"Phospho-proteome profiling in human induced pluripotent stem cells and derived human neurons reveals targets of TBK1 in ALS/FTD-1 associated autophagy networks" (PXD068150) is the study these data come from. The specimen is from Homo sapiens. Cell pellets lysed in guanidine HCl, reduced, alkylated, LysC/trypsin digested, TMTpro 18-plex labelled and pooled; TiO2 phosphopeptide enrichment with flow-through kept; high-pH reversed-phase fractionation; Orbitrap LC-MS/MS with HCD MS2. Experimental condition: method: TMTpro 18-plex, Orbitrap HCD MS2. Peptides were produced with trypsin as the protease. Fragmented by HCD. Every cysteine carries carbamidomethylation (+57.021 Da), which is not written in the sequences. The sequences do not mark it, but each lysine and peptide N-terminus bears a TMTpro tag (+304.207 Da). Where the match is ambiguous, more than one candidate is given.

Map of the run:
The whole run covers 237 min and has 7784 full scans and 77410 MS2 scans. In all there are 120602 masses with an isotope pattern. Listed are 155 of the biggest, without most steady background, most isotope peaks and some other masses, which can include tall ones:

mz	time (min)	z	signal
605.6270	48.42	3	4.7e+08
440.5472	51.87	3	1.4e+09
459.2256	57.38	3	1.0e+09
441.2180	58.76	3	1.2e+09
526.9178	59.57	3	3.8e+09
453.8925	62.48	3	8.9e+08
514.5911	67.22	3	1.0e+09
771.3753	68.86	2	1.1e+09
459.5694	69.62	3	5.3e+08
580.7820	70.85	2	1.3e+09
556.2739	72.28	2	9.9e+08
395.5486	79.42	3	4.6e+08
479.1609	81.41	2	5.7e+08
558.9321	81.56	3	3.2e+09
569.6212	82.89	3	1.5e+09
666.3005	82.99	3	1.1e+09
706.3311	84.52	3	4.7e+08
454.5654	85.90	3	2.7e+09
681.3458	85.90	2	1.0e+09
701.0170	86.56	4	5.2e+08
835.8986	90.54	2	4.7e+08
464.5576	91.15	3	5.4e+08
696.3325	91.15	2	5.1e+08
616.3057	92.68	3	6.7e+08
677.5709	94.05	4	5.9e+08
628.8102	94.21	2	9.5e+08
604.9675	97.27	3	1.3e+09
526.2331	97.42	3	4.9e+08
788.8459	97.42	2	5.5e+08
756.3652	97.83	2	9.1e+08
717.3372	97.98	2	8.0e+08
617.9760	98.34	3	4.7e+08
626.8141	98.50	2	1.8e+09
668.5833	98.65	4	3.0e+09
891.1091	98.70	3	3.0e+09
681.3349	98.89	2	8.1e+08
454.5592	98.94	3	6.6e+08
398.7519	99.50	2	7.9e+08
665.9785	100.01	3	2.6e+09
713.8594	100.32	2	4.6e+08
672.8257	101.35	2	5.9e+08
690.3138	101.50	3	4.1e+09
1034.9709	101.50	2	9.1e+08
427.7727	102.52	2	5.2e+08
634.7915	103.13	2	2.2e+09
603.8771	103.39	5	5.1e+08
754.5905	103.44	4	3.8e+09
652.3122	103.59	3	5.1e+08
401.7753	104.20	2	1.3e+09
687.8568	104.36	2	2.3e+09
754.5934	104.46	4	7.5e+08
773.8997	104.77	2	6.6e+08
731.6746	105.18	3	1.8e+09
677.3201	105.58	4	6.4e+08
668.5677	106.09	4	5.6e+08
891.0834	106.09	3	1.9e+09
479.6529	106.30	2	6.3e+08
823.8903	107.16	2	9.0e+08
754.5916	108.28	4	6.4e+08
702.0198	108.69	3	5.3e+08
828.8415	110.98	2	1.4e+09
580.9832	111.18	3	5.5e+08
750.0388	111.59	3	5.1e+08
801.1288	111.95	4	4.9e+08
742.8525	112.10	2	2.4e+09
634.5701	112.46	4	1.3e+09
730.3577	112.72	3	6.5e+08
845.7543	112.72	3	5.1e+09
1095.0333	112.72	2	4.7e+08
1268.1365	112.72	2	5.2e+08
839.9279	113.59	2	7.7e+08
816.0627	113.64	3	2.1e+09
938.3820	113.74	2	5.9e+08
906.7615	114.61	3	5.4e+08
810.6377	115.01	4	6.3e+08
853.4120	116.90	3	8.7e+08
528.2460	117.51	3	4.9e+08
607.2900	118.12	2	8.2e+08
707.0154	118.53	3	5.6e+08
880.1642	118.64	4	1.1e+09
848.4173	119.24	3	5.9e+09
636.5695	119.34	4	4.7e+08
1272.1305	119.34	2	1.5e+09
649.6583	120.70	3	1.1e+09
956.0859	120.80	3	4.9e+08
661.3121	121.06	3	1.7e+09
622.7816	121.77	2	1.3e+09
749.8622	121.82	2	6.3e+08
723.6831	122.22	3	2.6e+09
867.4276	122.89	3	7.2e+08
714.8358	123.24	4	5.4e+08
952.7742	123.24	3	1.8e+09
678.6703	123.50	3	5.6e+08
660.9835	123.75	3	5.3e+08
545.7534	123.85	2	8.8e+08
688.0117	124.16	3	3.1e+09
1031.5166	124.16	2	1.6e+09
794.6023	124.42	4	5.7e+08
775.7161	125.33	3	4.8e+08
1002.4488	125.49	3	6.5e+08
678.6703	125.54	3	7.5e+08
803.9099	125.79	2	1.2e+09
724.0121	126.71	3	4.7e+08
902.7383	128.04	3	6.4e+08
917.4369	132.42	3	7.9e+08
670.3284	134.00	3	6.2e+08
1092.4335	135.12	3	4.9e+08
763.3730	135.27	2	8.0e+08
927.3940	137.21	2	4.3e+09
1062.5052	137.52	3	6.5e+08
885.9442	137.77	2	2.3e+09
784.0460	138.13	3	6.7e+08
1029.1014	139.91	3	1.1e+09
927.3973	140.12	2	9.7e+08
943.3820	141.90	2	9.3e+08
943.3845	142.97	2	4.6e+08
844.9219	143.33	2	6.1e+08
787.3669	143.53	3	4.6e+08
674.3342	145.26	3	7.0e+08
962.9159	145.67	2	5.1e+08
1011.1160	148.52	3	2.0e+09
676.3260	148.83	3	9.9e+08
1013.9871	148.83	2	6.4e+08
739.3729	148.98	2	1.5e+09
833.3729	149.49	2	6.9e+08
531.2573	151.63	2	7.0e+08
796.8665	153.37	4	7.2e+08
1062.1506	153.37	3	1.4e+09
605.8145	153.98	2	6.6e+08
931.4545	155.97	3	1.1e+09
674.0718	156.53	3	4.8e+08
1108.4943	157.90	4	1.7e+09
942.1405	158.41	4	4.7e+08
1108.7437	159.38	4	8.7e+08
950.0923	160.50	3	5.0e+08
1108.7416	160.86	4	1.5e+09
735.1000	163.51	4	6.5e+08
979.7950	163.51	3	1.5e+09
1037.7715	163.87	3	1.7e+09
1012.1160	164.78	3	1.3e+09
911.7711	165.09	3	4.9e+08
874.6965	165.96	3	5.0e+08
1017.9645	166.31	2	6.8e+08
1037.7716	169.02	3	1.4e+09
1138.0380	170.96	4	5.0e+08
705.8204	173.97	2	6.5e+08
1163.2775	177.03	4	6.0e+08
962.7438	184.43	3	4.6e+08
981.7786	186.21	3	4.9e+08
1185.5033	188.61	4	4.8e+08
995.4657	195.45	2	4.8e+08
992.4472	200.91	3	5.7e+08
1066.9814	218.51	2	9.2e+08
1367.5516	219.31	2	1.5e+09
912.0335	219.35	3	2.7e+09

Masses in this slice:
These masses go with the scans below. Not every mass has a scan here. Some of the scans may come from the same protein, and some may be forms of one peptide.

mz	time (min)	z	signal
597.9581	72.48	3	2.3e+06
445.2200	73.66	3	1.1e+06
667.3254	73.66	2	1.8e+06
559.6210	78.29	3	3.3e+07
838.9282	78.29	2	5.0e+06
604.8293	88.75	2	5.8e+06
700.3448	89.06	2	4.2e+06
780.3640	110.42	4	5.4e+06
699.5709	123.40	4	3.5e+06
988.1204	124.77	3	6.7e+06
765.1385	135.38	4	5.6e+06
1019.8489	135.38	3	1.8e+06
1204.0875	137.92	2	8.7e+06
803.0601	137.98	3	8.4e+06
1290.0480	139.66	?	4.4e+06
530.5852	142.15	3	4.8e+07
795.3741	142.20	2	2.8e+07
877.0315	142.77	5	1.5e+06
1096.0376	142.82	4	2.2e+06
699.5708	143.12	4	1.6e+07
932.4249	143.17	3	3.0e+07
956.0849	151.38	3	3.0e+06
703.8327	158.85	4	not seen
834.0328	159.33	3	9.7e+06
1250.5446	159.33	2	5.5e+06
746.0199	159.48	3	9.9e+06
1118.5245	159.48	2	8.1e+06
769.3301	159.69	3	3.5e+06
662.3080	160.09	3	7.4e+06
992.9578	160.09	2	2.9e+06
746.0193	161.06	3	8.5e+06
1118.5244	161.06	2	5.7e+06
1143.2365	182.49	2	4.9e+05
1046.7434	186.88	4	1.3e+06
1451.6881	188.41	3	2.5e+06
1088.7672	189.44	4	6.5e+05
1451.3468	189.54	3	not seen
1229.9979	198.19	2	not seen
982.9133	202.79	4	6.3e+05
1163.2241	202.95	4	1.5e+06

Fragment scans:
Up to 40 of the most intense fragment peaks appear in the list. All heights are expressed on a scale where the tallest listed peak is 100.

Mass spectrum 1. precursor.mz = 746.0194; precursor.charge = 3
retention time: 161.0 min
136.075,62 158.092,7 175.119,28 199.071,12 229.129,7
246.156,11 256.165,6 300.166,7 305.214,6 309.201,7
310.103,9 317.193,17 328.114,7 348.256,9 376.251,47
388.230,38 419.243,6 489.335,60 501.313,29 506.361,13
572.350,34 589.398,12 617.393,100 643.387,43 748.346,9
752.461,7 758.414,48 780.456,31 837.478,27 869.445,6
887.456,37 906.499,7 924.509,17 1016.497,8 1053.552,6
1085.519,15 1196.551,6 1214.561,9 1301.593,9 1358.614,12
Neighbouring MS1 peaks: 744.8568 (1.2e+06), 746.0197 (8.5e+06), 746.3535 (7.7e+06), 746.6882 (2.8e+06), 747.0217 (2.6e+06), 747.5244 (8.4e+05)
ID: ALQYGSES[Phospho]EEDAALAAAR, probability 0.99
Fragment matches: 617.393: b3, 136.075: imm. Y, 489.335: b2, 758.414: y8, 376.251: b1, 643.387: y7, 388.230: y4, 887.456: y9, 572.350: y6, 780.456: b4, 501.313: y5, 175.119: y1, 837.478: b5, 317.193: y3, 924.509: b6, 1085.519: y11-H3PO4, 1358.614: y14-H3PO4, 589.398: a3, 246.156: y2, 1214.561: y12-H3PO4, 348.256: a1, 1301.593: y13-H3PO4, 1016.497: y10, 229.129: y2-NH3, 158.092: y1-NH3, 906.499: b6-H2O, 752.461: a4, 300.166: y3-NH3, 256.165: int AAL, 869.445: y9-H2O, 1053.552: b7, 305.214: tag ion

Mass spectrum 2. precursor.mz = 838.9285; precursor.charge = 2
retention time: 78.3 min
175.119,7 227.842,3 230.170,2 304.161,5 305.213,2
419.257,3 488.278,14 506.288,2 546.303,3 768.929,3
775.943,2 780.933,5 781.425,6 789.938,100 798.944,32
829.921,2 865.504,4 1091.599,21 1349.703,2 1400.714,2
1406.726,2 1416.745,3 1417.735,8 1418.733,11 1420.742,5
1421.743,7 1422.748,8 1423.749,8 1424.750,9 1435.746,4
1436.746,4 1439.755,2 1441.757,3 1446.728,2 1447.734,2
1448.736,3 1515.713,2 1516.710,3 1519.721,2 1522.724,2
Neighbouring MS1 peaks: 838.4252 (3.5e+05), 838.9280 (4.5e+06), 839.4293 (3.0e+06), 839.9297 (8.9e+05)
ID: NS[Phospho]PEKEER, probability 0.99
Fragment matches: 789.938: precursor-H3PO4++, 1091.599: y6, 488.278: b2-H3PO4, 175.119: y1, 304.161: y2, 865.504: y4, 419.257: b1, 546.303: y6++, 305.213: tag ion, 829.921: precursor-H2O++

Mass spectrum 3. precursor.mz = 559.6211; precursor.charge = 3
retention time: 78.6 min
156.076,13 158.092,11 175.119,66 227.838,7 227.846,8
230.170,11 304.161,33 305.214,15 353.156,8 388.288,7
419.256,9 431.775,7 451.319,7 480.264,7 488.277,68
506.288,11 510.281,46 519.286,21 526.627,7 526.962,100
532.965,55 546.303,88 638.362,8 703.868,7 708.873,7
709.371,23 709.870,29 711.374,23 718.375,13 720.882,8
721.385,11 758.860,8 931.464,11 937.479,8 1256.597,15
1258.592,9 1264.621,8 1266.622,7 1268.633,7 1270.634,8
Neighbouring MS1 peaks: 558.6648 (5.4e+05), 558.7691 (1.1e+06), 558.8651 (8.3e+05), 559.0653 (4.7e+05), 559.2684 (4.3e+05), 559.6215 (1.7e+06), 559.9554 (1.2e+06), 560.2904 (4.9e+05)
The same neutral mass as scan 2, at another charge and at about the same time. Recurring here: scan 2's b1, y1, y2 and y6++.
ID: NS[Phospho]PEKEER, probability 0.99
Fragment matches: 526.962: precursor-H3PO4+++, 546.303: y6++, 488.277: b2-H3PO4, 175.119: y1, 304.161: y2, 305.214: tag ion, 158.092: y1-NH3, 419.256: b1, 1258.592: y7, 638.362: b6-H3PO4++

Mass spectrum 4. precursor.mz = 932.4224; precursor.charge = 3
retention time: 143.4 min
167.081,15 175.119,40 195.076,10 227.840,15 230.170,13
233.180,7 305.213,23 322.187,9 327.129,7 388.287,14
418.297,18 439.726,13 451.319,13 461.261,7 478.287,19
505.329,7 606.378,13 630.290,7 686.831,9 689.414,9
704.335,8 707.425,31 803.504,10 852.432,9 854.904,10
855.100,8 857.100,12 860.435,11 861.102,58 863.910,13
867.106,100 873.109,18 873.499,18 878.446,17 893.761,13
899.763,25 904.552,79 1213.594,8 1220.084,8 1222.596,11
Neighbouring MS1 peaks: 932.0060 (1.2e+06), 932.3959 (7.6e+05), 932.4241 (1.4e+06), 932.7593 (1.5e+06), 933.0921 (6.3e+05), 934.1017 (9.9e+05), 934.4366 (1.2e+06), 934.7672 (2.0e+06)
ID: LSTTPS[Phospho]PTSS[Phospho]LHEDGVEDFRR, probability 0.45; alternatively LSTTPS[Phospho]PTS[Phospho]SLHEDGVEDFRR, probability 0.35; alternatively LSTTPS[Phospho]PT[Phospho]SSLHEDGVEDFRR, probability 0.20
Fragment matches, taking the likeliest candidate: 175.119: y1, 707.425: b4, 899.763: precursor-H3PO4+++, 305.213: tag ion, 478.287: y3, 873.499: b6-H3PO4, 418.297: b1, 878.446: y7, 863.910: y15-H3PO4++, 606.378: b3, 439.726: y7++, 860.435: y7-H2O, 689.414: b4-H2O, 686.831: y11++, 630.290: y10++, 505.329: b2, 461.261: y3-NH3

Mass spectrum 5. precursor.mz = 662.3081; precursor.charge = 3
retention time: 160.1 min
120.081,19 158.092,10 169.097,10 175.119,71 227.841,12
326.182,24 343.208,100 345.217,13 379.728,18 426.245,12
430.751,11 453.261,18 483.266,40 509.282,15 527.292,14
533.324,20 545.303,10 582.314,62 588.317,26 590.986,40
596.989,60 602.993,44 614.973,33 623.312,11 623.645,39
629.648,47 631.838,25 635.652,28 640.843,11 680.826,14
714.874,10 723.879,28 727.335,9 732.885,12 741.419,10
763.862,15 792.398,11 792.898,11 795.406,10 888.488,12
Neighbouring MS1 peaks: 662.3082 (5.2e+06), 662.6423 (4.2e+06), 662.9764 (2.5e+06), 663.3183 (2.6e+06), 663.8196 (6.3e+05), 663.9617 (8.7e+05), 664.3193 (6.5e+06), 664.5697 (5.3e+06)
ID: LDRS[Phospho]FLEDTT[Phospho]PAR, probability 0.95
Fragment matches: 343.208: y3, 175.119: y1, 629.648: precursor-H3PO4+++, 631.838: b8-H3PO4++, 326.182: y3-NH3, 533.324: b2, 120.081: imm. F, 453.261: b5-H3PO4++, 379.728: b4-H3PO4++, 527.292: y5-H3PO4, 680.826: b8++, 345.217: b3++, 426.245: y4-H3PO4, 623.312: b7++, 158.092: y1-NH3, 169.097: int PA

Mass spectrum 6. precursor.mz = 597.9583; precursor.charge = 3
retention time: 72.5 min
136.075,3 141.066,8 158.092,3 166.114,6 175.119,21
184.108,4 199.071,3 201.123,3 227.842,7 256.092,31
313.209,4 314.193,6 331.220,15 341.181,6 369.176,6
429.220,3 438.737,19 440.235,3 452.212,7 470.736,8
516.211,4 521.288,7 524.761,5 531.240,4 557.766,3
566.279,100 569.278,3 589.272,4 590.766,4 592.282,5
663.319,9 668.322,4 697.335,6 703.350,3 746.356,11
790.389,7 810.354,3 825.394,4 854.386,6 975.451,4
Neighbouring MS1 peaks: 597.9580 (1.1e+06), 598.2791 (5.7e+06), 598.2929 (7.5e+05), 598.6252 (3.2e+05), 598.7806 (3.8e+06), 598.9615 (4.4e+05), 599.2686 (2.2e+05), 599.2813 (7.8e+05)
ID: SEM[Oxidation]ADLQQEHQR, probability 0.99
Fragment matches: 175.119: y1, 790.389: b5-CH4SO, 521.288: b2, 854.386: b5, 697.335: y5, 592.282: precursor-NH3+++, 668.322: b3, 825.394: y6, 440.235: y3, 158.092: y1-NH3, 569.278: y4

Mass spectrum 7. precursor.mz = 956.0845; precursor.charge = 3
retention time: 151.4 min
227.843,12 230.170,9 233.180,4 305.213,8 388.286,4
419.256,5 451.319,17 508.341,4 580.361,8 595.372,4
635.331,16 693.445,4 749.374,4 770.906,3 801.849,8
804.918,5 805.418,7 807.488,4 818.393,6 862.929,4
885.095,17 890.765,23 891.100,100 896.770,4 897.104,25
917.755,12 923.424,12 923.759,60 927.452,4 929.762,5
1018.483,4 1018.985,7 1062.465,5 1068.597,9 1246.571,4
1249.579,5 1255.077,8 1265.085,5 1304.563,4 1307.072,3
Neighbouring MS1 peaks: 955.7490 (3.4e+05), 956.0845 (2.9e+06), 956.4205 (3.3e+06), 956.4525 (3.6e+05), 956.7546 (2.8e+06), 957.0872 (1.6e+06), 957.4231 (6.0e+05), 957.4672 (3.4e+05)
ID: NTDNS[Phospho]EDS[Phospho]RAEDNFNLEK, probability 0.99
Fragment matches: 451.319: y1, 635.331: b3, 923.424: precursor-H3PO4+++, 1068.597: y6, 580.361: y2, 305.213: tag ion, 805.418: y11-H3PO4++ iso1, 818.393: b5-H3PO4, 419.256: b1, 1062.465: b7-H3PO4, 804.918: y11-H3PO4++, 807.488: y4, 693.445: y3, 749.374: b4

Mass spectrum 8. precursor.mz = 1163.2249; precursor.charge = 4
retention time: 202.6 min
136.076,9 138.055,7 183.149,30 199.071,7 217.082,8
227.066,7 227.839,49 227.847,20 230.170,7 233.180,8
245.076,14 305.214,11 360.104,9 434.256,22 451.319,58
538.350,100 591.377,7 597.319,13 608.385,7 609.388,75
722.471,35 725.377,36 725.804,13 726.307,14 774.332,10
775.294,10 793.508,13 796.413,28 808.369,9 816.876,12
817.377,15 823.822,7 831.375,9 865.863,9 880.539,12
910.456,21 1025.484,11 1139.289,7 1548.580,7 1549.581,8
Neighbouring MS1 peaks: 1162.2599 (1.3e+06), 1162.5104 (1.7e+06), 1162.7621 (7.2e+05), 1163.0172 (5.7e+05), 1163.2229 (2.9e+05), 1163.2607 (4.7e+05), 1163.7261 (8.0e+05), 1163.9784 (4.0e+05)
ID: EYQANDS[Phospho]DS[Phospho]DGPILYTDDEDEDEDEDGSGESALASK, probability 0.55; alternatively EYQANDS[Phospho]DSDGPILYTDDEDEDEDEDGS[Phospho]GESALASK, probability 0.10; alternatively EYQANDSDS[Phospho]DGPILYTDDEDEDEDEDGS[Phospho]GESALASK, probability 0.05; alternatively EYQANDS[Phospho]DSDGPILYT[Phospho]DDEDEDEDEDGSGESALASK, probability 0.05; alternatively anything else, probability 0.25
Fragment matches, taking the likeliest candidate: 538.350: y2, 609.388: y3, 451.319: y1, 725.377: b3, 722.471: y4, 796.413: b4, 434.256: b1, 910.456: b5, 245.076: int DE, 597.319: b2, 793.508: y5, 880.539: y6, 1025.484: b6, 305.214: tag ion, 136.076: imm. Y, 360.104: int DDE, 1549.581: b11-H3PO4 iso1, 217.082: int TD, 227.066: int DE-H2O, 199.071: int TD-H2O, 591.377: y3-H2O, 1548.580: b11-H3PO4

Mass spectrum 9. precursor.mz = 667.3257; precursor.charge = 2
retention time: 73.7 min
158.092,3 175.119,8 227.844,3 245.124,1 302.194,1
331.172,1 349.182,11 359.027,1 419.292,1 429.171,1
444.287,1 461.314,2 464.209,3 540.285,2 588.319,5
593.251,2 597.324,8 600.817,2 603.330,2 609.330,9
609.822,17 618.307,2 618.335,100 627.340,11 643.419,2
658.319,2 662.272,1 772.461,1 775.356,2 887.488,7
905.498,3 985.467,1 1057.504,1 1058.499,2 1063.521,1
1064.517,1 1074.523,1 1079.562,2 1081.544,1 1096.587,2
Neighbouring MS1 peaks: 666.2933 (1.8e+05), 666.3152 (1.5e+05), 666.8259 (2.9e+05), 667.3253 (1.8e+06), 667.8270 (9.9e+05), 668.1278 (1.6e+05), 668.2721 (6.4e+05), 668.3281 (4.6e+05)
ID: RLS[Phospho]EDSSR, probability 0.99
Fragment matches: 618.335: precursor-H3PO4++, 349.182: y3, 175.119: y1, 887.488: b5-H3PO4, 158.092: y1-NH3, 464.209: y4, 775.356: y7-H3PO4, 461.314: b1, 658.319: precursor-H2O++, 593.251: y5, 643.419: b3-H3PO4, 662.272: y6-H3PO4, 331.172: y3-H2O, 985.467: b5, 772.461: b4-H3PO4, 245.124: y2-NH3

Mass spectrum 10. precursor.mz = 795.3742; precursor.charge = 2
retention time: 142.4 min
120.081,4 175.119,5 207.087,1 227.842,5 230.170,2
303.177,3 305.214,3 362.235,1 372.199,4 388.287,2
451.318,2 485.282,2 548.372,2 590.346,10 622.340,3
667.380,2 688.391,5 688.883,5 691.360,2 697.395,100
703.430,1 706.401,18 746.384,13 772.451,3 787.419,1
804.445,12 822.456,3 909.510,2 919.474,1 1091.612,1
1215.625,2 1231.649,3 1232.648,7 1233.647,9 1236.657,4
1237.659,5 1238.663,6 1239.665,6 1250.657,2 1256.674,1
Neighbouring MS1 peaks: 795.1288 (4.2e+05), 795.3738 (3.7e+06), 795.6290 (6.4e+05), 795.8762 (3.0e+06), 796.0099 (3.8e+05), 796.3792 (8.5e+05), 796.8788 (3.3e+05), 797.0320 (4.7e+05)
ID: GLDIS[Phospho]HIS[Phospho]QR, probability 0.99
Fragment matches: 746.384: precursor-H3PO4++, 590.346: b3, 175.119: y1, 372.199: y3-H3PO4, 622.340: y5-H3PO4, 303.177: y2, 772.451: b5-H3PO4, 305.214: tag ion, 909.510: b6-H3PO4, 485.282: y4-H3PO4, 703.430: b4, 362.235: b1

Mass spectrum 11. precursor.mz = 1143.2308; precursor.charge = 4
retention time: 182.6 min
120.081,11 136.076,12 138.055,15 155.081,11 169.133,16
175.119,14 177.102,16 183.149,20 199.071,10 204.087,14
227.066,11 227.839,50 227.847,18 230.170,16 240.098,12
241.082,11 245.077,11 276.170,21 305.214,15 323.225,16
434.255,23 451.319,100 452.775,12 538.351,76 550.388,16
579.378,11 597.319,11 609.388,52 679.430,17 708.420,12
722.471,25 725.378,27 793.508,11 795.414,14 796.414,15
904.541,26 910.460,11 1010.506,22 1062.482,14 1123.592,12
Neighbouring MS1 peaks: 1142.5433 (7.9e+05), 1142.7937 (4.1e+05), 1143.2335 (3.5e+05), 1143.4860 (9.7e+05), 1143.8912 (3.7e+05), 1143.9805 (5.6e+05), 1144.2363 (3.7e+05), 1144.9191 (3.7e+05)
ID: EYQANDSDSDGPILYTDDEDEDEDEDGSGES[Phospho]ALASK, probability 0.25; alternatively EYQANDS[Phospho]DSDGPILYTDDEDEDEDEDGSGESALASK, probability 0.25; alternatively EYQANDSDSDGPILYTDDEDEDEDEDGS[Phospho]GESALASK, probability 0.15; alternatively EYQANDSDS[Phospho]DGPILYTDDEDEDEDEDGSGESALASK, probability 0.15; alternatively anything else, probability 0.20
Fragment matches, taking the likeliest candidate: 451.319: y1, 538.351: y2, 609.388: y3, 725.378: b3, 722.471: y4, 434.255: b1, 305.214: tag ion, 796.414: b4, 136.076: imm. Y, 155.081: int GP, 910.460: b5, 227.066: int DE-H2O, 245.077: int DE, 793.508: y5, 597.319: b2

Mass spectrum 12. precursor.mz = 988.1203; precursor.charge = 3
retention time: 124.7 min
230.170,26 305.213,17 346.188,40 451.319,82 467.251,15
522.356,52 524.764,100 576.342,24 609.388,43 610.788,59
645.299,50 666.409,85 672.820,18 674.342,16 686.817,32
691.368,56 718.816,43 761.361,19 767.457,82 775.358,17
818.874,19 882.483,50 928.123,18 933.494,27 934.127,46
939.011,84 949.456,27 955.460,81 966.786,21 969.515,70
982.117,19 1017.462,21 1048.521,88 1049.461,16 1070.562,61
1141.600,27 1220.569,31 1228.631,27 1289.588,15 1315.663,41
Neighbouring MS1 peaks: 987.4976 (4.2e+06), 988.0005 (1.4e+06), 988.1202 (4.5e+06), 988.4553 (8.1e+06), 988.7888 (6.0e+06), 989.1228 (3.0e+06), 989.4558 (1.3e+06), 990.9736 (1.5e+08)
ID: RDDIEDGDS[Phospho]M[Oxidation]ISSATSDTGSAK, probability 0.99
Fragment matches: 524.764: b6++, 1048.521: b6, 666.409: y4, 767.457: y5, 451.319: y1, 955.460: precursor-H3PO4+++, 969.515: y7, 1070.562: y8, 610.788: b8++, 691.368: b3, 522.356: y2, 882.483: y6, 645.299: b9-H3PO4++, 718.816: b10-H3PO4++, 609.388: y3, 1315.663: y11, 346.188: b3++, 1220.569: b8, 1228.631: y10, 933.494: b5, 1141.600: y9, 576.342: b2, 966.786: precursor-CH4SO+++, 982.117: precursor-H2O+++, 818.874: b12-H3PO4++, 775.358: b11-H3PO4++, 305.213: tag ion, 1049.461: b17-H3PO4++, 674.342: b3-NH3, 467.251: b5++, 1289.588: b9-H3PO4

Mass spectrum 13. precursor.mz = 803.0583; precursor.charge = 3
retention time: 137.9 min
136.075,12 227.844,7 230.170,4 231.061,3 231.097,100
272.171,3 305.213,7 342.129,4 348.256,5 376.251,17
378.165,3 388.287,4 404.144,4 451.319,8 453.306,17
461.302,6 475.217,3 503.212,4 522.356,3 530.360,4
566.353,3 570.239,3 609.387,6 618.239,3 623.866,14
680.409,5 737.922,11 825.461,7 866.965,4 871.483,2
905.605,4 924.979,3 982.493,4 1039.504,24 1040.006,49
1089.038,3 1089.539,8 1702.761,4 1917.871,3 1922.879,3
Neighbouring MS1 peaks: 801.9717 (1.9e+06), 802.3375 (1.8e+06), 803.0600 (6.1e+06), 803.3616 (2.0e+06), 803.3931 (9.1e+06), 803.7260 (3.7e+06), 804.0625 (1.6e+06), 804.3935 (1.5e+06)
ID: APKPEDIDEEDDDVPD, probability 0.99
Fragment matches: 231.097: y2, 1040.006: b13++ iso1, 1039.504: b13++, 453.306: b3++, 376.251: b1, 623.866: b6++, 737.922: b8++, 305.213: tag ion, 348.256: a1, 680.409: b7++, 905.605: b3, 342.129: int PED, 530.360: int PK, 866.965: b10++, 1089.038: b14++, 566.353: b5++, 231.061: int DD, 570.239: int PEDID, 871.483: int PKPED

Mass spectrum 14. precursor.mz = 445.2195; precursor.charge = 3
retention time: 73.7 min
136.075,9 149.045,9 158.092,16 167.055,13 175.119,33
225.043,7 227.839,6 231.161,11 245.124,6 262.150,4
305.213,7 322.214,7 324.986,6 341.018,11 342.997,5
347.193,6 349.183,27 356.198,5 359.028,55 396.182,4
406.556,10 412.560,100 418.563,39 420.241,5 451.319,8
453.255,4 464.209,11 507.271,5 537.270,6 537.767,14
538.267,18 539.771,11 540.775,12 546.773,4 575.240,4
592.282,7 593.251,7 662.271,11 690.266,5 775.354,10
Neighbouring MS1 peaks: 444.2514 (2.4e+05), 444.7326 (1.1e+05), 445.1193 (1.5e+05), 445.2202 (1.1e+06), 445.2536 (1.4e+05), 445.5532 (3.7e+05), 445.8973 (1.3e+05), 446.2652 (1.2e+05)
The same neutral mass as scan 9, in a different charge state and at about the same time. Recurring here: that scan's y1, y3, y4 and y5.
ID: RLS[Phospho]EDSSR, probability 0.99
Fragment matches: 412.560: precursor-H3PO4+++, 175.119: y1, 349.183: y3, 158.092: y1-NH3, 464.209: y4, 662.271: y6-H3PO4, 231.161: b1++, 775.354: y7-H3PO4, 322.214: b3-H3PO4++, 593.251: y5, 305.213: tag ion, 245.124: y2-NH3, 575.240: y5-H2O, 262.150: y2

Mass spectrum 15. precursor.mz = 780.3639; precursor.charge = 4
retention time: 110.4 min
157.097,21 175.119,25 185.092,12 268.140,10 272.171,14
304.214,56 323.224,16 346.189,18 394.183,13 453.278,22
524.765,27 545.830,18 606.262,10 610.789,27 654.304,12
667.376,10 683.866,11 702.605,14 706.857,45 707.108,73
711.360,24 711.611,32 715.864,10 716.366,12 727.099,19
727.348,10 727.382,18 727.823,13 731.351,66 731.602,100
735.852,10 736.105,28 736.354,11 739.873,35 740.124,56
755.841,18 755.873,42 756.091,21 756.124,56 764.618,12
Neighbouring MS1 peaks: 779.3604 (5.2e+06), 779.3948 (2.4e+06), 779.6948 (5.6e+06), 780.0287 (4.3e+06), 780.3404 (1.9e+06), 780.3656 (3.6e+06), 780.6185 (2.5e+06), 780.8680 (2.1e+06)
ID: RDDIEDGDSM[Oxidation]ISSATSDTGS[Phospho]AKR, probability 0.40; alternatively RDDIEDGDSM[Oxidation]ISSATSDT[Phospho]GSAKR, probability 0.35; alternatively RDDIEDGDSM[Oxidation]ISS[Phospho]ATSDTGSAKR, probability 0.05; alternatively RDDIEDGDSM[Oxidation]ISSATS[Phospho]DTGSAKR, probability 0.05; alternatively anything else, probability 0.15
Fragment matches, taking the likeliest candidate: 756.124: precursor-H3PO4++++ iso1, 304.214: y2++, 755.873: precursor-H3PO4++++, 524.765: b6++, 610.789: b8++, 175.119: y1, 453.278: y6-H3PO4++, 727.382: y12-H3PO4++, 346.189: b3++, 727.823: b10++, 654.304: b9++, 683.866: y11-H3PO4++

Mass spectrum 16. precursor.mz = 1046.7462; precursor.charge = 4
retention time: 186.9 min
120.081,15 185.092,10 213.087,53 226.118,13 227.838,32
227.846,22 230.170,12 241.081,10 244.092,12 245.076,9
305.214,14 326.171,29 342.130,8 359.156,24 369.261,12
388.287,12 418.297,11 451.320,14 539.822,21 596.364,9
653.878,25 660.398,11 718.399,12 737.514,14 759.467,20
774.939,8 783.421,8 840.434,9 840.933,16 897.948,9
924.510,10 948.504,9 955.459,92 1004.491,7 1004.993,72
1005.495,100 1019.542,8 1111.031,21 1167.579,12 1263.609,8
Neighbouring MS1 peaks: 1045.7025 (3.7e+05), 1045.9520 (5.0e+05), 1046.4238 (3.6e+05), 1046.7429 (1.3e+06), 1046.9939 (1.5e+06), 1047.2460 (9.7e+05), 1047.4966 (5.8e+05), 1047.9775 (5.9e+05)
ID: KPEDIDEEDDDVPDLVENFDEAS[Phospho]KNEAN, probability 0.95
Fragment matches: 1005.495: b12++ iso1, 955.459: b11++, 1004.993: b12++, 213.087: int PD, 326.171: int PDL, 653.878: b6++, 539.822: b4++, 1111.031: b14++, 840.933: b9++ iso1, 120.081: imm. F, 305.214: tag ion, 737.514: b1, 369.261: b1++, 1167.579: b15++, 244.092: int EN, 718.399: b7++, 185.092: int PD-CO, 596.364: b5++, 897.948: b10++, 840.434: b9++, 245.076: int ED, 948.504: y6-H3PO4, 342.130: int PED, 1263.609: y9-H3PO4, 1019.542: y7-H3PO4

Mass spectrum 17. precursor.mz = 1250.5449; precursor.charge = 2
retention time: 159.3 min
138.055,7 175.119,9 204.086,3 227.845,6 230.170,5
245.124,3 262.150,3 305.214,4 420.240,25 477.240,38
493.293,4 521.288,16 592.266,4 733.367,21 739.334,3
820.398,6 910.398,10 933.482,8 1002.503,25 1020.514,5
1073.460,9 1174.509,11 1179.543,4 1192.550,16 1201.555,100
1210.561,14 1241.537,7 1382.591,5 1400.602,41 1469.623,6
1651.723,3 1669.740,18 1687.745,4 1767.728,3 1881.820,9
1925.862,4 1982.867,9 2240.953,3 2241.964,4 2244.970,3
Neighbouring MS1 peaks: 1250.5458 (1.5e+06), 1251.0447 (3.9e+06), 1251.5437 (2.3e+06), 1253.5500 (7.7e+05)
ID: DTPDSLS[Phospho]PETYGNFDSQSR, probability 0.99
Fragment matches: 1201.555: precursor-H3PO4++, 1400.602: y12, 477.240: y4, 1002.503: b7-H3PO4, 420.240: b1, 733.367: b4, 1669.740: y15-H3PO4, 521.288: b2, 1174.509: y10, 910.398: y8, 1881.820: y17-H3PO4, 175.119: y1, 1982.867: y18-H3PO4, 1073.460: y9, 933.482: b6, 1241.537: precursor-H2O++, 1469.623: y13-H3PO4, 820.398: b5, 1382.591: y12-H2O, 493.293: a2, 592.266: y5, 305.214: tag ion, 1925.862: b15-H3PO4, 245.124: y2-NH3, 739.334: y6, 262.150: y2, 1767.728: y15

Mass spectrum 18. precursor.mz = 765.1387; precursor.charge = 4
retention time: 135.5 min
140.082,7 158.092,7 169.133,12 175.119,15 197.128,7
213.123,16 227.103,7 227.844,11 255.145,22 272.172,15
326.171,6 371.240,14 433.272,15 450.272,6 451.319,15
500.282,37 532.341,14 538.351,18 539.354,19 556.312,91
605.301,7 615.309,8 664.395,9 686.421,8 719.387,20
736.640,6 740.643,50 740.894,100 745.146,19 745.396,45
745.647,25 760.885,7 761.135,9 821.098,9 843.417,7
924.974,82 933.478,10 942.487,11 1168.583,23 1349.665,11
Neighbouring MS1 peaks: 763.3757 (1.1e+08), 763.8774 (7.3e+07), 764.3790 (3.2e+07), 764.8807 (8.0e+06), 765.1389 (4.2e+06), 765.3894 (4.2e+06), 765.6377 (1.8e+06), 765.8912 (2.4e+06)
ID: QVPGGRET[Phospho]PQGELRPEVVEDEVPR, probability 0.99
Fragment matches: 740.894: precursor-H3PO4++++ iso1, 556.312: b8-H3PO4++, 924.974: y16++, 740.643: precursor-H3PO4++++, 500.282: y4, 1168.583: y10, 255.145: y2-NH3, 719.387: y12++, 175.119: y1, 433.272: b1, 272.172: y2, 371.240: y3, 532.341: b2, 169.133: int VP-CO, 942.487: y8, 761.135: precursor-NH3++++ iso1, 615.309: y5, 686.421: b4, 843.417: y7, 605.301: b8++, 227.103: int PE, 158.092: y1-NH3, 197.128: int VP, 760.885: precursor-NH3++++, 326.171: int PEV, 450.272: b6++

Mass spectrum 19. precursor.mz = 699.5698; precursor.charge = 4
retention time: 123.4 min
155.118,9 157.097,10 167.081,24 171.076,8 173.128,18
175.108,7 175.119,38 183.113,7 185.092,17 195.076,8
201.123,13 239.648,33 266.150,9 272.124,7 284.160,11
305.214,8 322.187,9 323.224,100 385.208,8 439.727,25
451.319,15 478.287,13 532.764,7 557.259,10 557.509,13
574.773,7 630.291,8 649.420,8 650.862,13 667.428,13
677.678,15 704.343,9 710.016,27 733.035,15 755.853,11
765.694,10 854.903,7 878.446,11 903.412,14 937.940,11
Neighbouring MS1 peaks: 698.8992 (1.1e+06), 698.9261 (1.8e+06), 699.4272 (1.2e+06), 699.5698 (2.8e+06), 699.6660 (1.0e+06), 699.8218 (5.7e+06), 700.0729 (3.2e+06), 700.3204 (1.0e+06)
ID: LSTT[Phospho]PS[Phospho]PTSSLHEDGVEDFRR, probability 0.10; alternatively LS[Phospho]TTPS[Phospho]PTSSLHEDGVEDFRR, probability 0.10; alternatively LS[Phospho]TT[Phospho]PSPTSSLHEDGVEDFRR, probability 0.05; alternatively anything else, probability 0.75
Fragment matches, taking the likeliest candidate: 175.119: y1, 239.648: y3++, 439.727: y7++, 478.287: y3, 878.446: y7, 704.343: y5-H2O, 305.214: tag ion, 630.291: y10++, 272.124: int DGV

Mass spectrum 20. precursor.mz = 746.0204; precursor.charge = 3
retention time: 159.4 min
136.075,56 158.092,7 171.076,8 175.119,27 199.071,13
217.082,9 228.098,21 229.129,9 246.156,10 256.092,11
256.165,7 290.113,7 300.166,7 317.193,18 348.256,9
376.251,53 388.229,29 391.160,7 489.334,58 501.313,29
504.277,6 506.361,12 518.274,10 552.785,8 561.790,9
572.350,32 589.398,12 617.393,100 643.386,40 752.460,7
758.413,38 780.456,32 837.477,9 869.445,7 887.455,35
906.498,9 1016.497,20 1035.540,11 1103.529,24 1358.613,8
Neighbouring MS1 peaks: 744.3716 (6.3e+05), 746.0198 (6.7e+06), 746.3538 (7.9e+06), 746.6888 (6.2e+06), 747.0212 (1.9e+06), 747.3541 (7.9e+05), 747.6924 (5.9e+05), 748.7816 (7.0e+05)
The same precursor as scan 1, but 2 min earlier. A modification may sit on another residue here, which would move the fragments between the two sites. Recurring here: that scan's y3, y4, y5, y6, y7, y8, y9 and y10.
ID: ALQYGS[Phospho]ESEEDAALAAAR, probability 0.99
Fragment matches: 617.393: b3, 489.334: b2, 136.075: imm. Y, 376.251: b1, 643.386: y7, 758.413: y8, 887.455: y9, 572.350: y6, 780.456: b4, 388.229: y4, 501.313: y5, 175.119: y1, 1103.529: y11, 1016.497: y10, 317.193: y3, 199.071: int ES-H2O, 589.398: a3, 1035.540: b7-H3PO4, 246.156: y2, 217.082: int ES, 348.256: a1, 906.498: b6-H3PO4, 837.477: b5, 229.129: y2-NH3, 1358.613: y14-H3PO4, 752.460: a4, 256.165: int AAL, 158.092: y1-NH3, 300.166: y3-NH3, 869.445: y9-H2O

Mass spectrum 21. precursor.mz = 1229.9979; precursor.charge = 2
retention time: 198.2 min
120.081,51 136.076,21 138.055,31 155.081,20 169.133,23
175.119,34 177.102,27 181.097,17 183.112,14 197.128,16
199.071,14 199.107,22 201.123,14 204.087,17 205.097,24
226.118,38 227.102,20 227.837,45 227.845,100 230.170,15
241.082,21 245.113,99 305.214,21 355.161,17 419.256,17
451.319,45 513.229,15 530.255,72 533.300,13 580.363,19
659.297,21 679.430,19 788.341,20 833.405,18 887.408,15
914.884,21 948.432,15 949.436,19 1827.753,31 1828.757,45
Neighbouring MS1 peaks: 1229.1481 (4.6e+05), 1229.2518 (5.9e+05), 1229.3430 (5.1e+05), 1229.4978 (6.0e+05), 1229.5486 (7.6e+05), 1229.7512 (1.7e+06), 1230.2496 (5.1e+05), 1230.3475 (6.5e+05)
ID: no confident match

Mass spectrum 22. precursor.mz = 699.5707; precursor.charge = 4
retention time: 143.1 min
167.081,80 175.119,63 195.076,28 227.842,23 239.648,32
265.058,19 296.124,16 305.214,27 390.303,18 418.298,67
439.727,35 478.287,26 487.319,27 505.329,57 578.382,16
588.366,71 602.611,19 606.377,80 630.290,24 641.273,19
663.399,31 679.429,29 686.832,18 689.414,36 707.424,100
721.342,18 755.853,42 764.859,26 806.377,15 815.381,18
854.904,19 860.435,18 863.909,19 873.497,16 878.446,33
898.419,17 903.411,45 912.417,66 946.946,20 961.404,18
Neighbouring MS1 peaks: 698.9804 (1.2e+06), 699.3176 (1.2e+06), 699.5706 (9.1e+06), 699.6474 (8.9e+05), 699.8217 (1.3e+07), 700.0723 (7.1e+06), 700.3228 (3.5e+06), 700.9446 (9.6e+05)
ID: LSTTPS[Phospho]PTSS[Phospho]LHEDGVEDFRR, probability 0.80; alternatively LSTTPS[Phospho]PTS[Phospho]SLHEDGVEDFRR, probability 0.15
Fragment matches, taking the likeliest candidate: 707.424: b4, 606.377: b3, 588.366: b3-H2O, 418.298: b1, 175.119: y1, 505.329: b2, 689.414: b4-H2O, 439.727: y7++, 878.446: y7, 239.648: y3++, 679.429: a4, 487.319: b2-H2O, 305.214: tag ion, 764.859: y13-H3PO4++, 478.287: y3, 630.290: y10++, 863.909: y15-H3PO4++, 265.058: int PS[Phospho], 390.303: a1, 721.342: y12-H3PO4++, 815.381: y14-H3PO4++, 860.435: y7-H2O, 686.832: y11++, 873.497: b6-H3PO4, 578.382: a3

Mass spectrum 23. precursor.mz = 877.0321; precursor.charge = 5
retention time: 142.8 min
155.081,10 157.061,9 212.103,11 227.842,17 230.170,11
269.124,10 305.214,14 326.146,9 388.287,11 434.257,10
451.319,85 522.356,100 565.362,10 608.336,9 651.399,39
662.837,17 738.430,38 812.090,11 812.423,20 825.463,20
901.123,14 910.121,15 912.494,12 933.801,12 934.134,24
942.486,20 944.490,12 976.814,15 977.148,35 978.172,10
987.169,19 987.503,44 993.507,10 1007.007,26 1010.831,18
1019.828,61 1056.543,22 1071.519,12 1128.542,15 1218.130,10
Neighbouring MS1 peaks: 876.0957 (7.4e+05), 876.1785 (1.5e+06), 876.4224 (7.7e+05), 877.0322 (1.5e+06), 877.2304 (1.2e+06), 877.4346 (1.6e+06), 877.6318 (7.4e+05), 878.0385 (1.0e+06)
ID: ETPQGELRPEVVEDEVPRS[Phospho]PVAEEPGGGGSSSSEAK, probability 0.85; alternatively ETPQGELRPEVVEDEVPRSPVAEEPGGGGS[Phospho]SSSEAK, probability 0.05
Fragment matches, taking the likeliest candidate: 522.356: y2, 451.319: y1, 1019.828: b24+++, 651.399: y3, 738.430: y4, 977.148: b23+++ iso1, 1007.007: b15++, 934.134: b22+++ iso1, 1056.543: y8, 942.486: b14++, 825.463: y5, 662.837: y12++, 910.121: b21+++, 976.814: b23+++, 305.214: tag ion, 933.801: b22+++, 912.494: y6, 212.103: int PGG, 155.081: int PG, 269.124: int PGGG, 434.257: b1, 608.336: b8++, 326.146: int PGGGG

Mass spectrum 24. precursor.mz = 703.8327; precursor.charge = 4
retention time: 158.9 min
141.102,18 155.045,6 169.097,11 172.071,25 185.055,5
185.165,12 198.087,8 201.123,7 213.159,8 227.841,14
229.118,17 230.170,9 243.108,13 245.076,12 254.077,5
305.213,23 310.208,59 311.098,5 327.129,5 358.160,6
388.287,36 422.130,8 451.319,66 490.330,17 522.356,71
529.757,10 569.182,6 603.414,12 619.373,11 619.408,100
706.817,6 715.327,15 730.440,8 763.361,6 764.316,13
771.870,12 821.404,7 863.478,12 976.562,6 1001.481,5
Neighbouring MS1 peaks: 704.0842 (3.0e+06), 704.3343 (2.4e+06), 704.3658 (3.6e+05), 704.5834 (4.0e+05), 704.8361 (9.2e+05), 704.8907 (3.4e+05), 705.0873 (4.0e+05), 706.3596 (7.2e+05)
ID: none found

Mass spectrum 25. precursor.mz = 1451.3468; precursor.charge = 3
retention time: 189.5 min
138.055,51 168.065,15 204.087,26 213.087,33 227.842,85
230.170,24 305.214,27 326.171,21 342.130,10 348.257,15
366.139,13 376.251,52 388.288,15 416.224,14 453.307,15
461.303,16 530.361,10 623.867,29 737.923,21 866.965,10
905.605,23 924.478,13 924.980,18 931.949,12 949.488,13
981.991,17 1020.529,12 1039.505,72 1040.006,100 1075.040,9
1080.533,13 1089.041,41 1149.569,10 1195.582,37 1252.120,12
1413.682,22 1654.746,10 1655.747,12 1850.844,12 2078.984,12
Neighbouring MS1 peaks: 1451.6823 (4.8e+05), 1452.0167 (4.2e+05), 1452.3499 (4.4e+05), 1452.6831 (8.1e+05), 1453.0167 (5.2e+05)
Against scan 16, the neutral mass is about 168.06 Da heavier. Shifted by that mass, divided by the ion's charge: that scan's b4++ to 623.867 (b6++ here), b6++ to 737.923 (b8++ here), b9++ to 924.478 (b11++ here), b10++ to 981.991 (b12++ here), b11++ to 1039.505 (b13++ here).
ID: APKPEDIDEEDDDVPDLVENFDEAS[Phospho]KNEAN, probability 0.90
Fragment matches: 1040.006: b13++ iso1, 1039.505: b13++, 376.251: b1, 1089.041: b14++, 623.867: b6++, 305.214: tag ion, 905.605: b3, 1413.682: b20-H2O++, 326.171: int PDL, 737.923: b8++, 924.980: b11++ iso1, 981.991: b12++, 348.257: a1, 453.307: b3++, 924.478: b11++, 1080.533: b14-NH3++, 342.130: int PED, 866.965: b10++

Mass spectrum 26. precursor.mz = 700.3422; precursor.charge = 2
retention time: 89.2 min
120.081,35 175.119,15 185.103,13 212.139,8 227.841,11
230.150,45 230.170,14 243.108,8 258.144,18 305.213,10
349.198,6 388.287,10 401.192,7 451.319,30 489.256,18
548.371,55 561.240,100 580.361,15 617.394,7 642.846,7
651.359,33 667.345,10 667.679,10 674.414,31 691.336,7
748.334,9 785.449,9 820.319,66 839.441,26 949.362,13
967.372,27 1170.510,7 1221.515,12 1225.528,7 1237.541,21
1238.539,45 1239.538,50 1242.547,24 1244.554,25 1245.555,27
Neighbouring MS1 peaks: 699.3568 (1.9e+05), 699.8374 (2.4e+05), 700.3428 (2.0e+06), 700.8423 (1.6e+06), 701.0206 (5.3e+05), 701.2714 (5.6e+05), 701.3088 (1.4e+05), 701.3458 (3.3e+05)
ID: unknown

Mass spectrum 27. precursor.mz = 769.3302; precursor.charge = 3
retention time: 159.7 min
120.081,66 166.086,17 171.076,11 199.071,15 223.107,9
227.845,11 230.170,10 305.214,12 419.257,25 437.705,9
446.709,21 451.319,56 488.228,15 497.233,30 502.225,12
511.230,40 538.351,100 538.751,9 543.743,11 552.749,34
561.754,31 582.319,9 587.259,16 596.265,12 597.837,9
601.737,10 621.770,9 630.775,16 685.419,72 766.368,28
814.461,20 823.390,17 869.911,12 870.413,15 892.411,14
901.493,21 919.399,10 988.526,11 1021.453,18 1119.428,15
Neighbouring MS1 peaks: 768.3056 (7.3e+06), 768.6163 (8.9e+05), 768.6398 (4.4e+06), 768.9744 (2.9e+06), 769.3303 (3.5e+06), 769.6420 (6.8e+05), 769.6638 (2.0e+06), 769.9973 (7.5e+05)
ID: NYS[Phospho]DGS[Phospho]ETSSEFSK, probability 0.90; alternatively NYS[Phospho]DGSET[Phospho]SSEFSK, probability 0.05
Fragment matches, taking the likeliest candidate: 538.351: y2, 685.419: y3, 120.081: imm. F, 451.319: y1, 766.368: b4-H3PO4, 419.257: b1, 901.493: y5, 814.461: y4, 823.390: b5-H3PO4, 1119.428: b7-H3PO4, 305.214: tag ion, 988.526: y6, 582.319: b2

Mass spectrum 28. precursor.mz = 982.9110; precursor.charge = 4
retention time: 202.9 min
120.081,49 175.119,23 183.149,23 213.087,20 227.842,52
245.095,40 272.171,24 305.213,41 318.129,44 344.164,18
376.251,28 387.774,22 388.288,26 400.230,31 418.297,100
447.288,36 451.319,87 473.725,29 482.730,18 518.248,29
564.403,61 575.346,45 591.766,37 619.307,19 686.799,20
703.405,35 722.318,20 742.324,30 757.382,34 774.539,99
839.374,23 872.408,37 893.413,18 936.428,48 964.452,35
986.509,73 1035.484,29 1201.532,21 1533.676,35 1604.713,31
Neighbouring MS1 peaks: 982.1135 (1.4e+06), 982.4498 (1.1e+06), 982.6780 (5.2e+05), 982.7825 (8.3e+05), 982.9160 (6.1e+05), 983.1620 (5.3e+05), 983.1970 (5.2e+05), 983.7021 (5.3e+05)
ID: AAQQDS[Phospho]DS[Phospho]DGEALGGNPM[Oxidation]VAGFQDDVDLEDQPR with an M+1 precursor, probability 0.85; alternatively anything else, probability 0.15
Fragment matches: 120.081: imm. F, 575.346: b3, 305.213: tag ion, 872.408: y7, 447.288: b2, 703.405: b4, 1533.676: y13, 757.382: y6, 400.230: y3, 1604.713: y14, 376.251: b1, 272.171: y2, 175.119: y1, 1201.532: y10, 344.164: int PM[Oxidation]V

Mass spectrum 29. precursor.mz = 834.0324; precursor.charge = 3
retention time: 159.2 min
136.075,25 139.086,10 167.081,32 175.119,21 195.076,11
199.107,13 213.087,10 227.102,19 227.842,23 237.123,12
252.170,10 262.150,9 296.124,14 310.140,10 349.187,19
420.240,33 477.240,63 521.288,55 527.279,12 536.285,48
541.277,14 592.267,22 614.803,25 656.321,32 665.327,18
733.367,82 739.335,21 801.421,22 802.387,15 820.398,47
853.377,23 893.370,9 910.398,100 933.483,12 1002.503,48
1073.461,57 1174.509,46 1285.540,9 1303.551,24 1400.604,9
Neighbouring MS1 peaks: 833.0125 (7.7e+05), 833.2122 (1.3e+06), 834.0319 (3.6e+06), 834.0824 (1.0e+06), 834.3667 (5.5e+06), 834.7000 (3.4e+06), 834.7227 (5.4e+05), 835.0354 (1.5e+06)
The same neutral mass as scan 17, at another charge and at about the same time. Recurring here: that scan's y2, y4, y5, y6, y8, y9, y10 and y12.
ID: DTPDSLS[Phospho]PETYGNFDSQSR, probability 0.99
Fragment matches: 910.398: y8, 733.367: b4, 477.240: y4, 1073.461: y9, 521.288: b2, 1002.503: b7-H3PO4, 820.398: b5, 1174.509: y10, 420.240: b1, 136.075: imm. Y, 1303.551: y11, 853.377: y7, 592.267: y5, 739.335: y6, 175.119: y1, 227.102: int PE, 802.387: b5-H2O, 199.107: int TP, 933.483: b6, 213.087: int PD, 262.150: y2, 893.370: y8-NH3, 1285.540: y11-H2O, 1400.604: y12

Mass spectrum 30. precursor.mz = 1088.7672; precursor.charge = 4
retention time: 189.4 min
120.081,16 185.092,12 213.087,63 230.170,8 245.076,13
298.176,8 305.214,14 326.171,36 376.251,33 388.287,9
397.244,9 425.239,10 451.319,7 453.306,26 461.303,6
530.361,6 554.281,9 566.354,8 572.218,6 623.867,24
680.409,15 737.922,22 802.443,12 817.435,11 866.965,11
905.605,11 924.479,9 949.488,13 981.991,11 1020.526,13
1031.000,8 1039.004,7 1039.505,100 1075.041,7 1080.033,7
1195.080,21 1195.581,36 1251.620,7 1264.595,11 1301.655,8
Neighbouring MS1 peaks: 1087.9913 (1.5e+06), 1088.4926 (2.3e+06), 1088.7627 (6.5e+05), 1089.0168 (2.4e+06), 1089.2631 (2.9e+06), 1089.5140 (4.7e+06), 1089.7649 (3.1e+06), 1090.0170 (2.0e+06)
Same neutral mass as scan 25, at another charge and at about the same time. The peaks in common include scan 25's b3, b3++, b6++, b8++, b10++, b11++, b12++ and b13++.
ID: APKPEDIDEEDDDVPDLVENFDEAS[Phospho]KNEAN, probability 0.90
Fragment matches: 1039.505: b13++, 213.087: int PD, 326.171: int PDL, 1195.581: b16++ iso1, 376.251: b1, 453.306: b3++, 623.867: b6++, 737.922: b8++, 1195.080: b16++, 120.081: imm. F, 680.409: b7++, 305.214: tag ion, 245.076: int ED, 185.092: int PD-CO, 802.443: b9++, 905.605: b3, 866.965: b10++, 981.991: b12++, 425.239: int VPDL, 924.479: b11++, 554.281: int PDLVE, 1031.000: b13-NH3++, 566.354: b5++, 1251.620: b17++, 1080.033: b14-H2O++, 530.361: int PK

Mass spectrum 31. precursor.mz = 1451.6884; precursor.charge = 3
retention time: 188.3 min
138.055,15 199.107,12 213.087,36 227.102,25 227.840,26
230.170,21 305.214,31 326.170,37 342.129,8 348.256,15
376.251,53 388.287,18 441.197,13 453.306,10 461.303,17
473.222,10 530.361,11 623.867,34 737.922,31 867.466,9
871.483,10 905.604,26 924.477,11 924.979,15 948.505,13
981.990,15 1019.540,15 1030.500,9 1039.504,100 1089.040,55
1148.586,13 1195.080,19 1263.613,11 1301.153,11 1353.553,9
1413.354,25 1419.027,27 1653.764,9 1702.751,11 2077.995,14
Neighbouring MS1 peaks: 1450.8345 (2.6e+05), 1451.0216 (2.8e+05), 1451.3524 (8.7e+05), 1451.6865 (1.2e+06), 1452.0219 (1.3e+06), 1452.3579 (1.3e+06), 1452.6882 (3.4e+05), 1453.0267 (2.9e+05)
ID: APKPEDIDEEDDDVPDLVENFDEAS[Phospho]KNEAN with an M+1 precursor, probability 0.90
Fragment matches: 1039.504: b13++, 1089.040: b14++, 376.251: b1, 326.170: int PDL, 213.087: int PD, 623.867: b6++, 305.214: tag ion, 737.922: b8++, 905.604: b3, 227.102: int PE, 1195.080: b16++, 981.990: b12++, 1019.540: y7-H3PO4, 924.979: b11++ iso1, 348.256: a1, 2077.995: b13, 1148.586: y8-H3PO4, 948.505: y6-H3PO4, 199.107: int PE-CO, 1263.613: y9-H3PO4, 924.477: b11++, 530.361: int PK, 1301.153: b18++, 871.483: int PKPED, 453.306: b3++, 1030.500: b13-H2O++, 342.129: int PED

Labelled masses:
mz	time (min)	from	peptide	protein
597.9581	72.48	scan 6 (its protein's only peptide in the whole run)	SEM[Oxidation]ADLQQEHQR	KIF3A (rests on one peptide)
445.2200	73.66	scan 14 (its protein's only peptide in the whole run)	RLS[Phospho]EDSSR	MIS18A (rests on one peptide)
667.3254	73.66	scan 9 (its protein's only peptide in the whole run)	RLS[Phospho]EDSSR	MIS18A (rests on one peptide)
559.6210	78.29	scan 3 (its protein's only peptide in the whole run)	NS[Phospho]PEKEER	EFR3B (rests on one peptide)
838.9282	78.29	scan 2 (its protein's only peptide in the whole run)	NS[Phospho]PEKEER	EFR3B (rests on one peptide)
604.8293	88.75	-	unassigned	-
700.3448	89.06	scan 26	unassigned	-
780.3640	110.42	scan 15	RDDIEDGDSM[Oxidation]ISSATSDTGS[Phospho]AKR (site uncertain)	PBRM1
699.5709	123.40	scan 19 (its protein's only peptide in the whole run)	LSTT[Phospho]PS[Phospho]PTSSLHEDGVEDFRR (only a guess)	TOX4, if the peptide is right (rests on one peptide)
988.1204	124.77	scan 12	RDDIEDGDS[Phospho]M[Oxidation]ISSATSDTGSAK	PBRM1
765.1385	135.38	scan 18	QVPGGRET[Phospho]PQGELRPEVVEDEVPR	SH3BP5L
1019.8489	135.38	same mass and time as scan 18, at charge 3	QVPGGRET[Phospho]PQGELRPEVVEDEVPR	SH3BP5L
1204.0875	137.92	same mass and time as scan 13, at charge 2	APKPEDIDEEDDDVPD	BTF3L4
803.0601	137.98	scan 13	APKPEDIDEEDDDVPD	BTF3L4
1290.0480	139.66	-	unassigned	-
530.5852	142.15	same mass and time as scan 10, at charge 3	GLDIS[Phospho]HIS[Phospho]QR	NUP93
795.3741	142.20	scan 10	GLDIS[Phospho]HIS[Phospho]QR	NUP93
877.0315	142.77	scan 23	ETPQGELRPEVVEDEVPRS[Phospho]PVAEEPGGGGSSSSEAK (site uncertain)	SH3BP5L
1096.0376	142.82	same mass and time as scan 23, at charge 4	ETPQGELRPEVVEDEVPRS[Phospho]PVAEEPGGGGSSSSEAK (site uncertain)	SH3BP5L
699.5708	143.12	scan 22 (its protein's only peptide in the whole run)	LSTTPS[Phospho]PTSS[Phospho]LHEDGVEDFRR (site uncertain)	TOX4 (rests on one peptide)
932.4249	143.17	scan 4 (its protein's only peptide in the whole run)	LSTTPS[Phospho]PTSS[Phospho]LHEDGVEDFRR (site uncertain)	TOX4 (rests on one peptide)
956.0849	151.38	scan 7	NTDNS[Phospho]EDS[Phospho]RAEDNFNLEK	PBRM1
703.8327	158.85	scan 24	unassigned	-
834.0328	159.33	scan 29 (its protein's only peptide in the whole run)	DTPDSLS[Phospho]PETYGNFDSQSR	HOOK2 (rests on one peptide)
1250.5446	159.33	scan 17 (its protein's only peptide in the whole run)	DTPDSLS[Phospho]PETYGNFDSQSR	HOOK2 (rests on one peptide)
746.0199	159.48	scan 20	ALQYGS[Phospho]ESEEDAALAAAR	PBRM1
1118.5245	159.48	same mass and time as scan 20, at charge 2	ALQYGS[Phospho]ESEEDAALAAAR	PBRM1
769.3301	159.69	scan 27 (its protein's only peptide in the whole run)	NYS[Phospho]DGS[Phospho]ETSSEFSK (site uncertain)	OSBPL3 (rests on one peptide)
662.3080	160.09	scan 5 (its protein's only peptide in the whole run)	LDRS[Phospho]FLEDTT[Phospho]PAR	RABL6 (rests on one peptide)
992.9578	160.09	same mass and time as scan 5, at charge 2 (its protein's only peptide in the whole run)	LDRS[Phospho]FLEDTT[Phospho]PAR	RABL6 (rests on one peptide)
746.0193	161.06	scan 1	ALQYGSES[Phospho]EEDAALAAAR	PBRM1
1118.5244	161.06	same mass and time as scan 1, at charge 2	ALQYGSES[Phospho]EEDAALAAAR	PBRM1
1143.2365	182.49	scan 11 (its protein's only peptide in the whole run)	EYQANDSDSDGPILYTDDEDEDEDEDGSGES[Phospho]ALASK (only a guess)	PHACTR2, if the peptide is right (rests on one peptide)
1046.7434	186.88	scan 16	KPEDIDEEDDDVPDLVENFDEAS[Phospho]KNEAN	BTF3L4
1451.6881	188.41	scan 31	APKPEDIDEEDDDVPDLVENFDEAS[Phospho]KNEAN with an M+1 precursor	BTF3L4
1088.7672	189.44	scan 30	APKPEDIDEEDDDVPDLVENFDEAS[Phospho]KNEAN	BTF3L4
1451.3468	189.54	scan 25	APKPEDIDEEDDDVPDLVENFDEAS[Phospho]KNEAN	BTF3L4
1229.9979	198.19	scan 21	unassigned	-
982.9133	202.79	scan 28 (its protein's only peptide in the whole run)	AAQQDS[Phospho]DS[Phospho]DGEALGGNPM[Oxidation]VAGFQDDVDLEDQPR with an M+1 precursor	RABL6 (rests on one peptide)
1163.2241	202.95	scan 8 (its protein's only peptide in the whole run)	EYQANDS[Phospho]DS[Phospho]DGPILYTDDEDEDEDEDGSGESALASK (uncertain)	PHACTR2, if the peptide is right (rests on one peptide)

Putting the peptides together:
- Scans 1, 7, 12, 15 and 20: 4 peptides of Protein polybromo-1 (PBRM1, Q86U86). These scans cover residues 348-365, 490-512 and 1112-1129 of its 1689 residues.
- Scans 5 and 28: 2 peptides of Rab-like protein 6 (RABL6, Q3YEC7). These scans cover residues 399-411 and 420-452 of its 729 residues.
- Scans 13, 16, 25, 30 and 31: 3 peptides of Transcription factor BTF3 homolog 4 (BTF3L4, Q96K17). These scans cover residues 129-158 of its 158 residues.
- Scans 18 and 23: 2 peptides of SH3 domain-binding protein 5-like (SH3BP5L, Q7L8J4). These scans cover residues 6-47 of its 393 residues.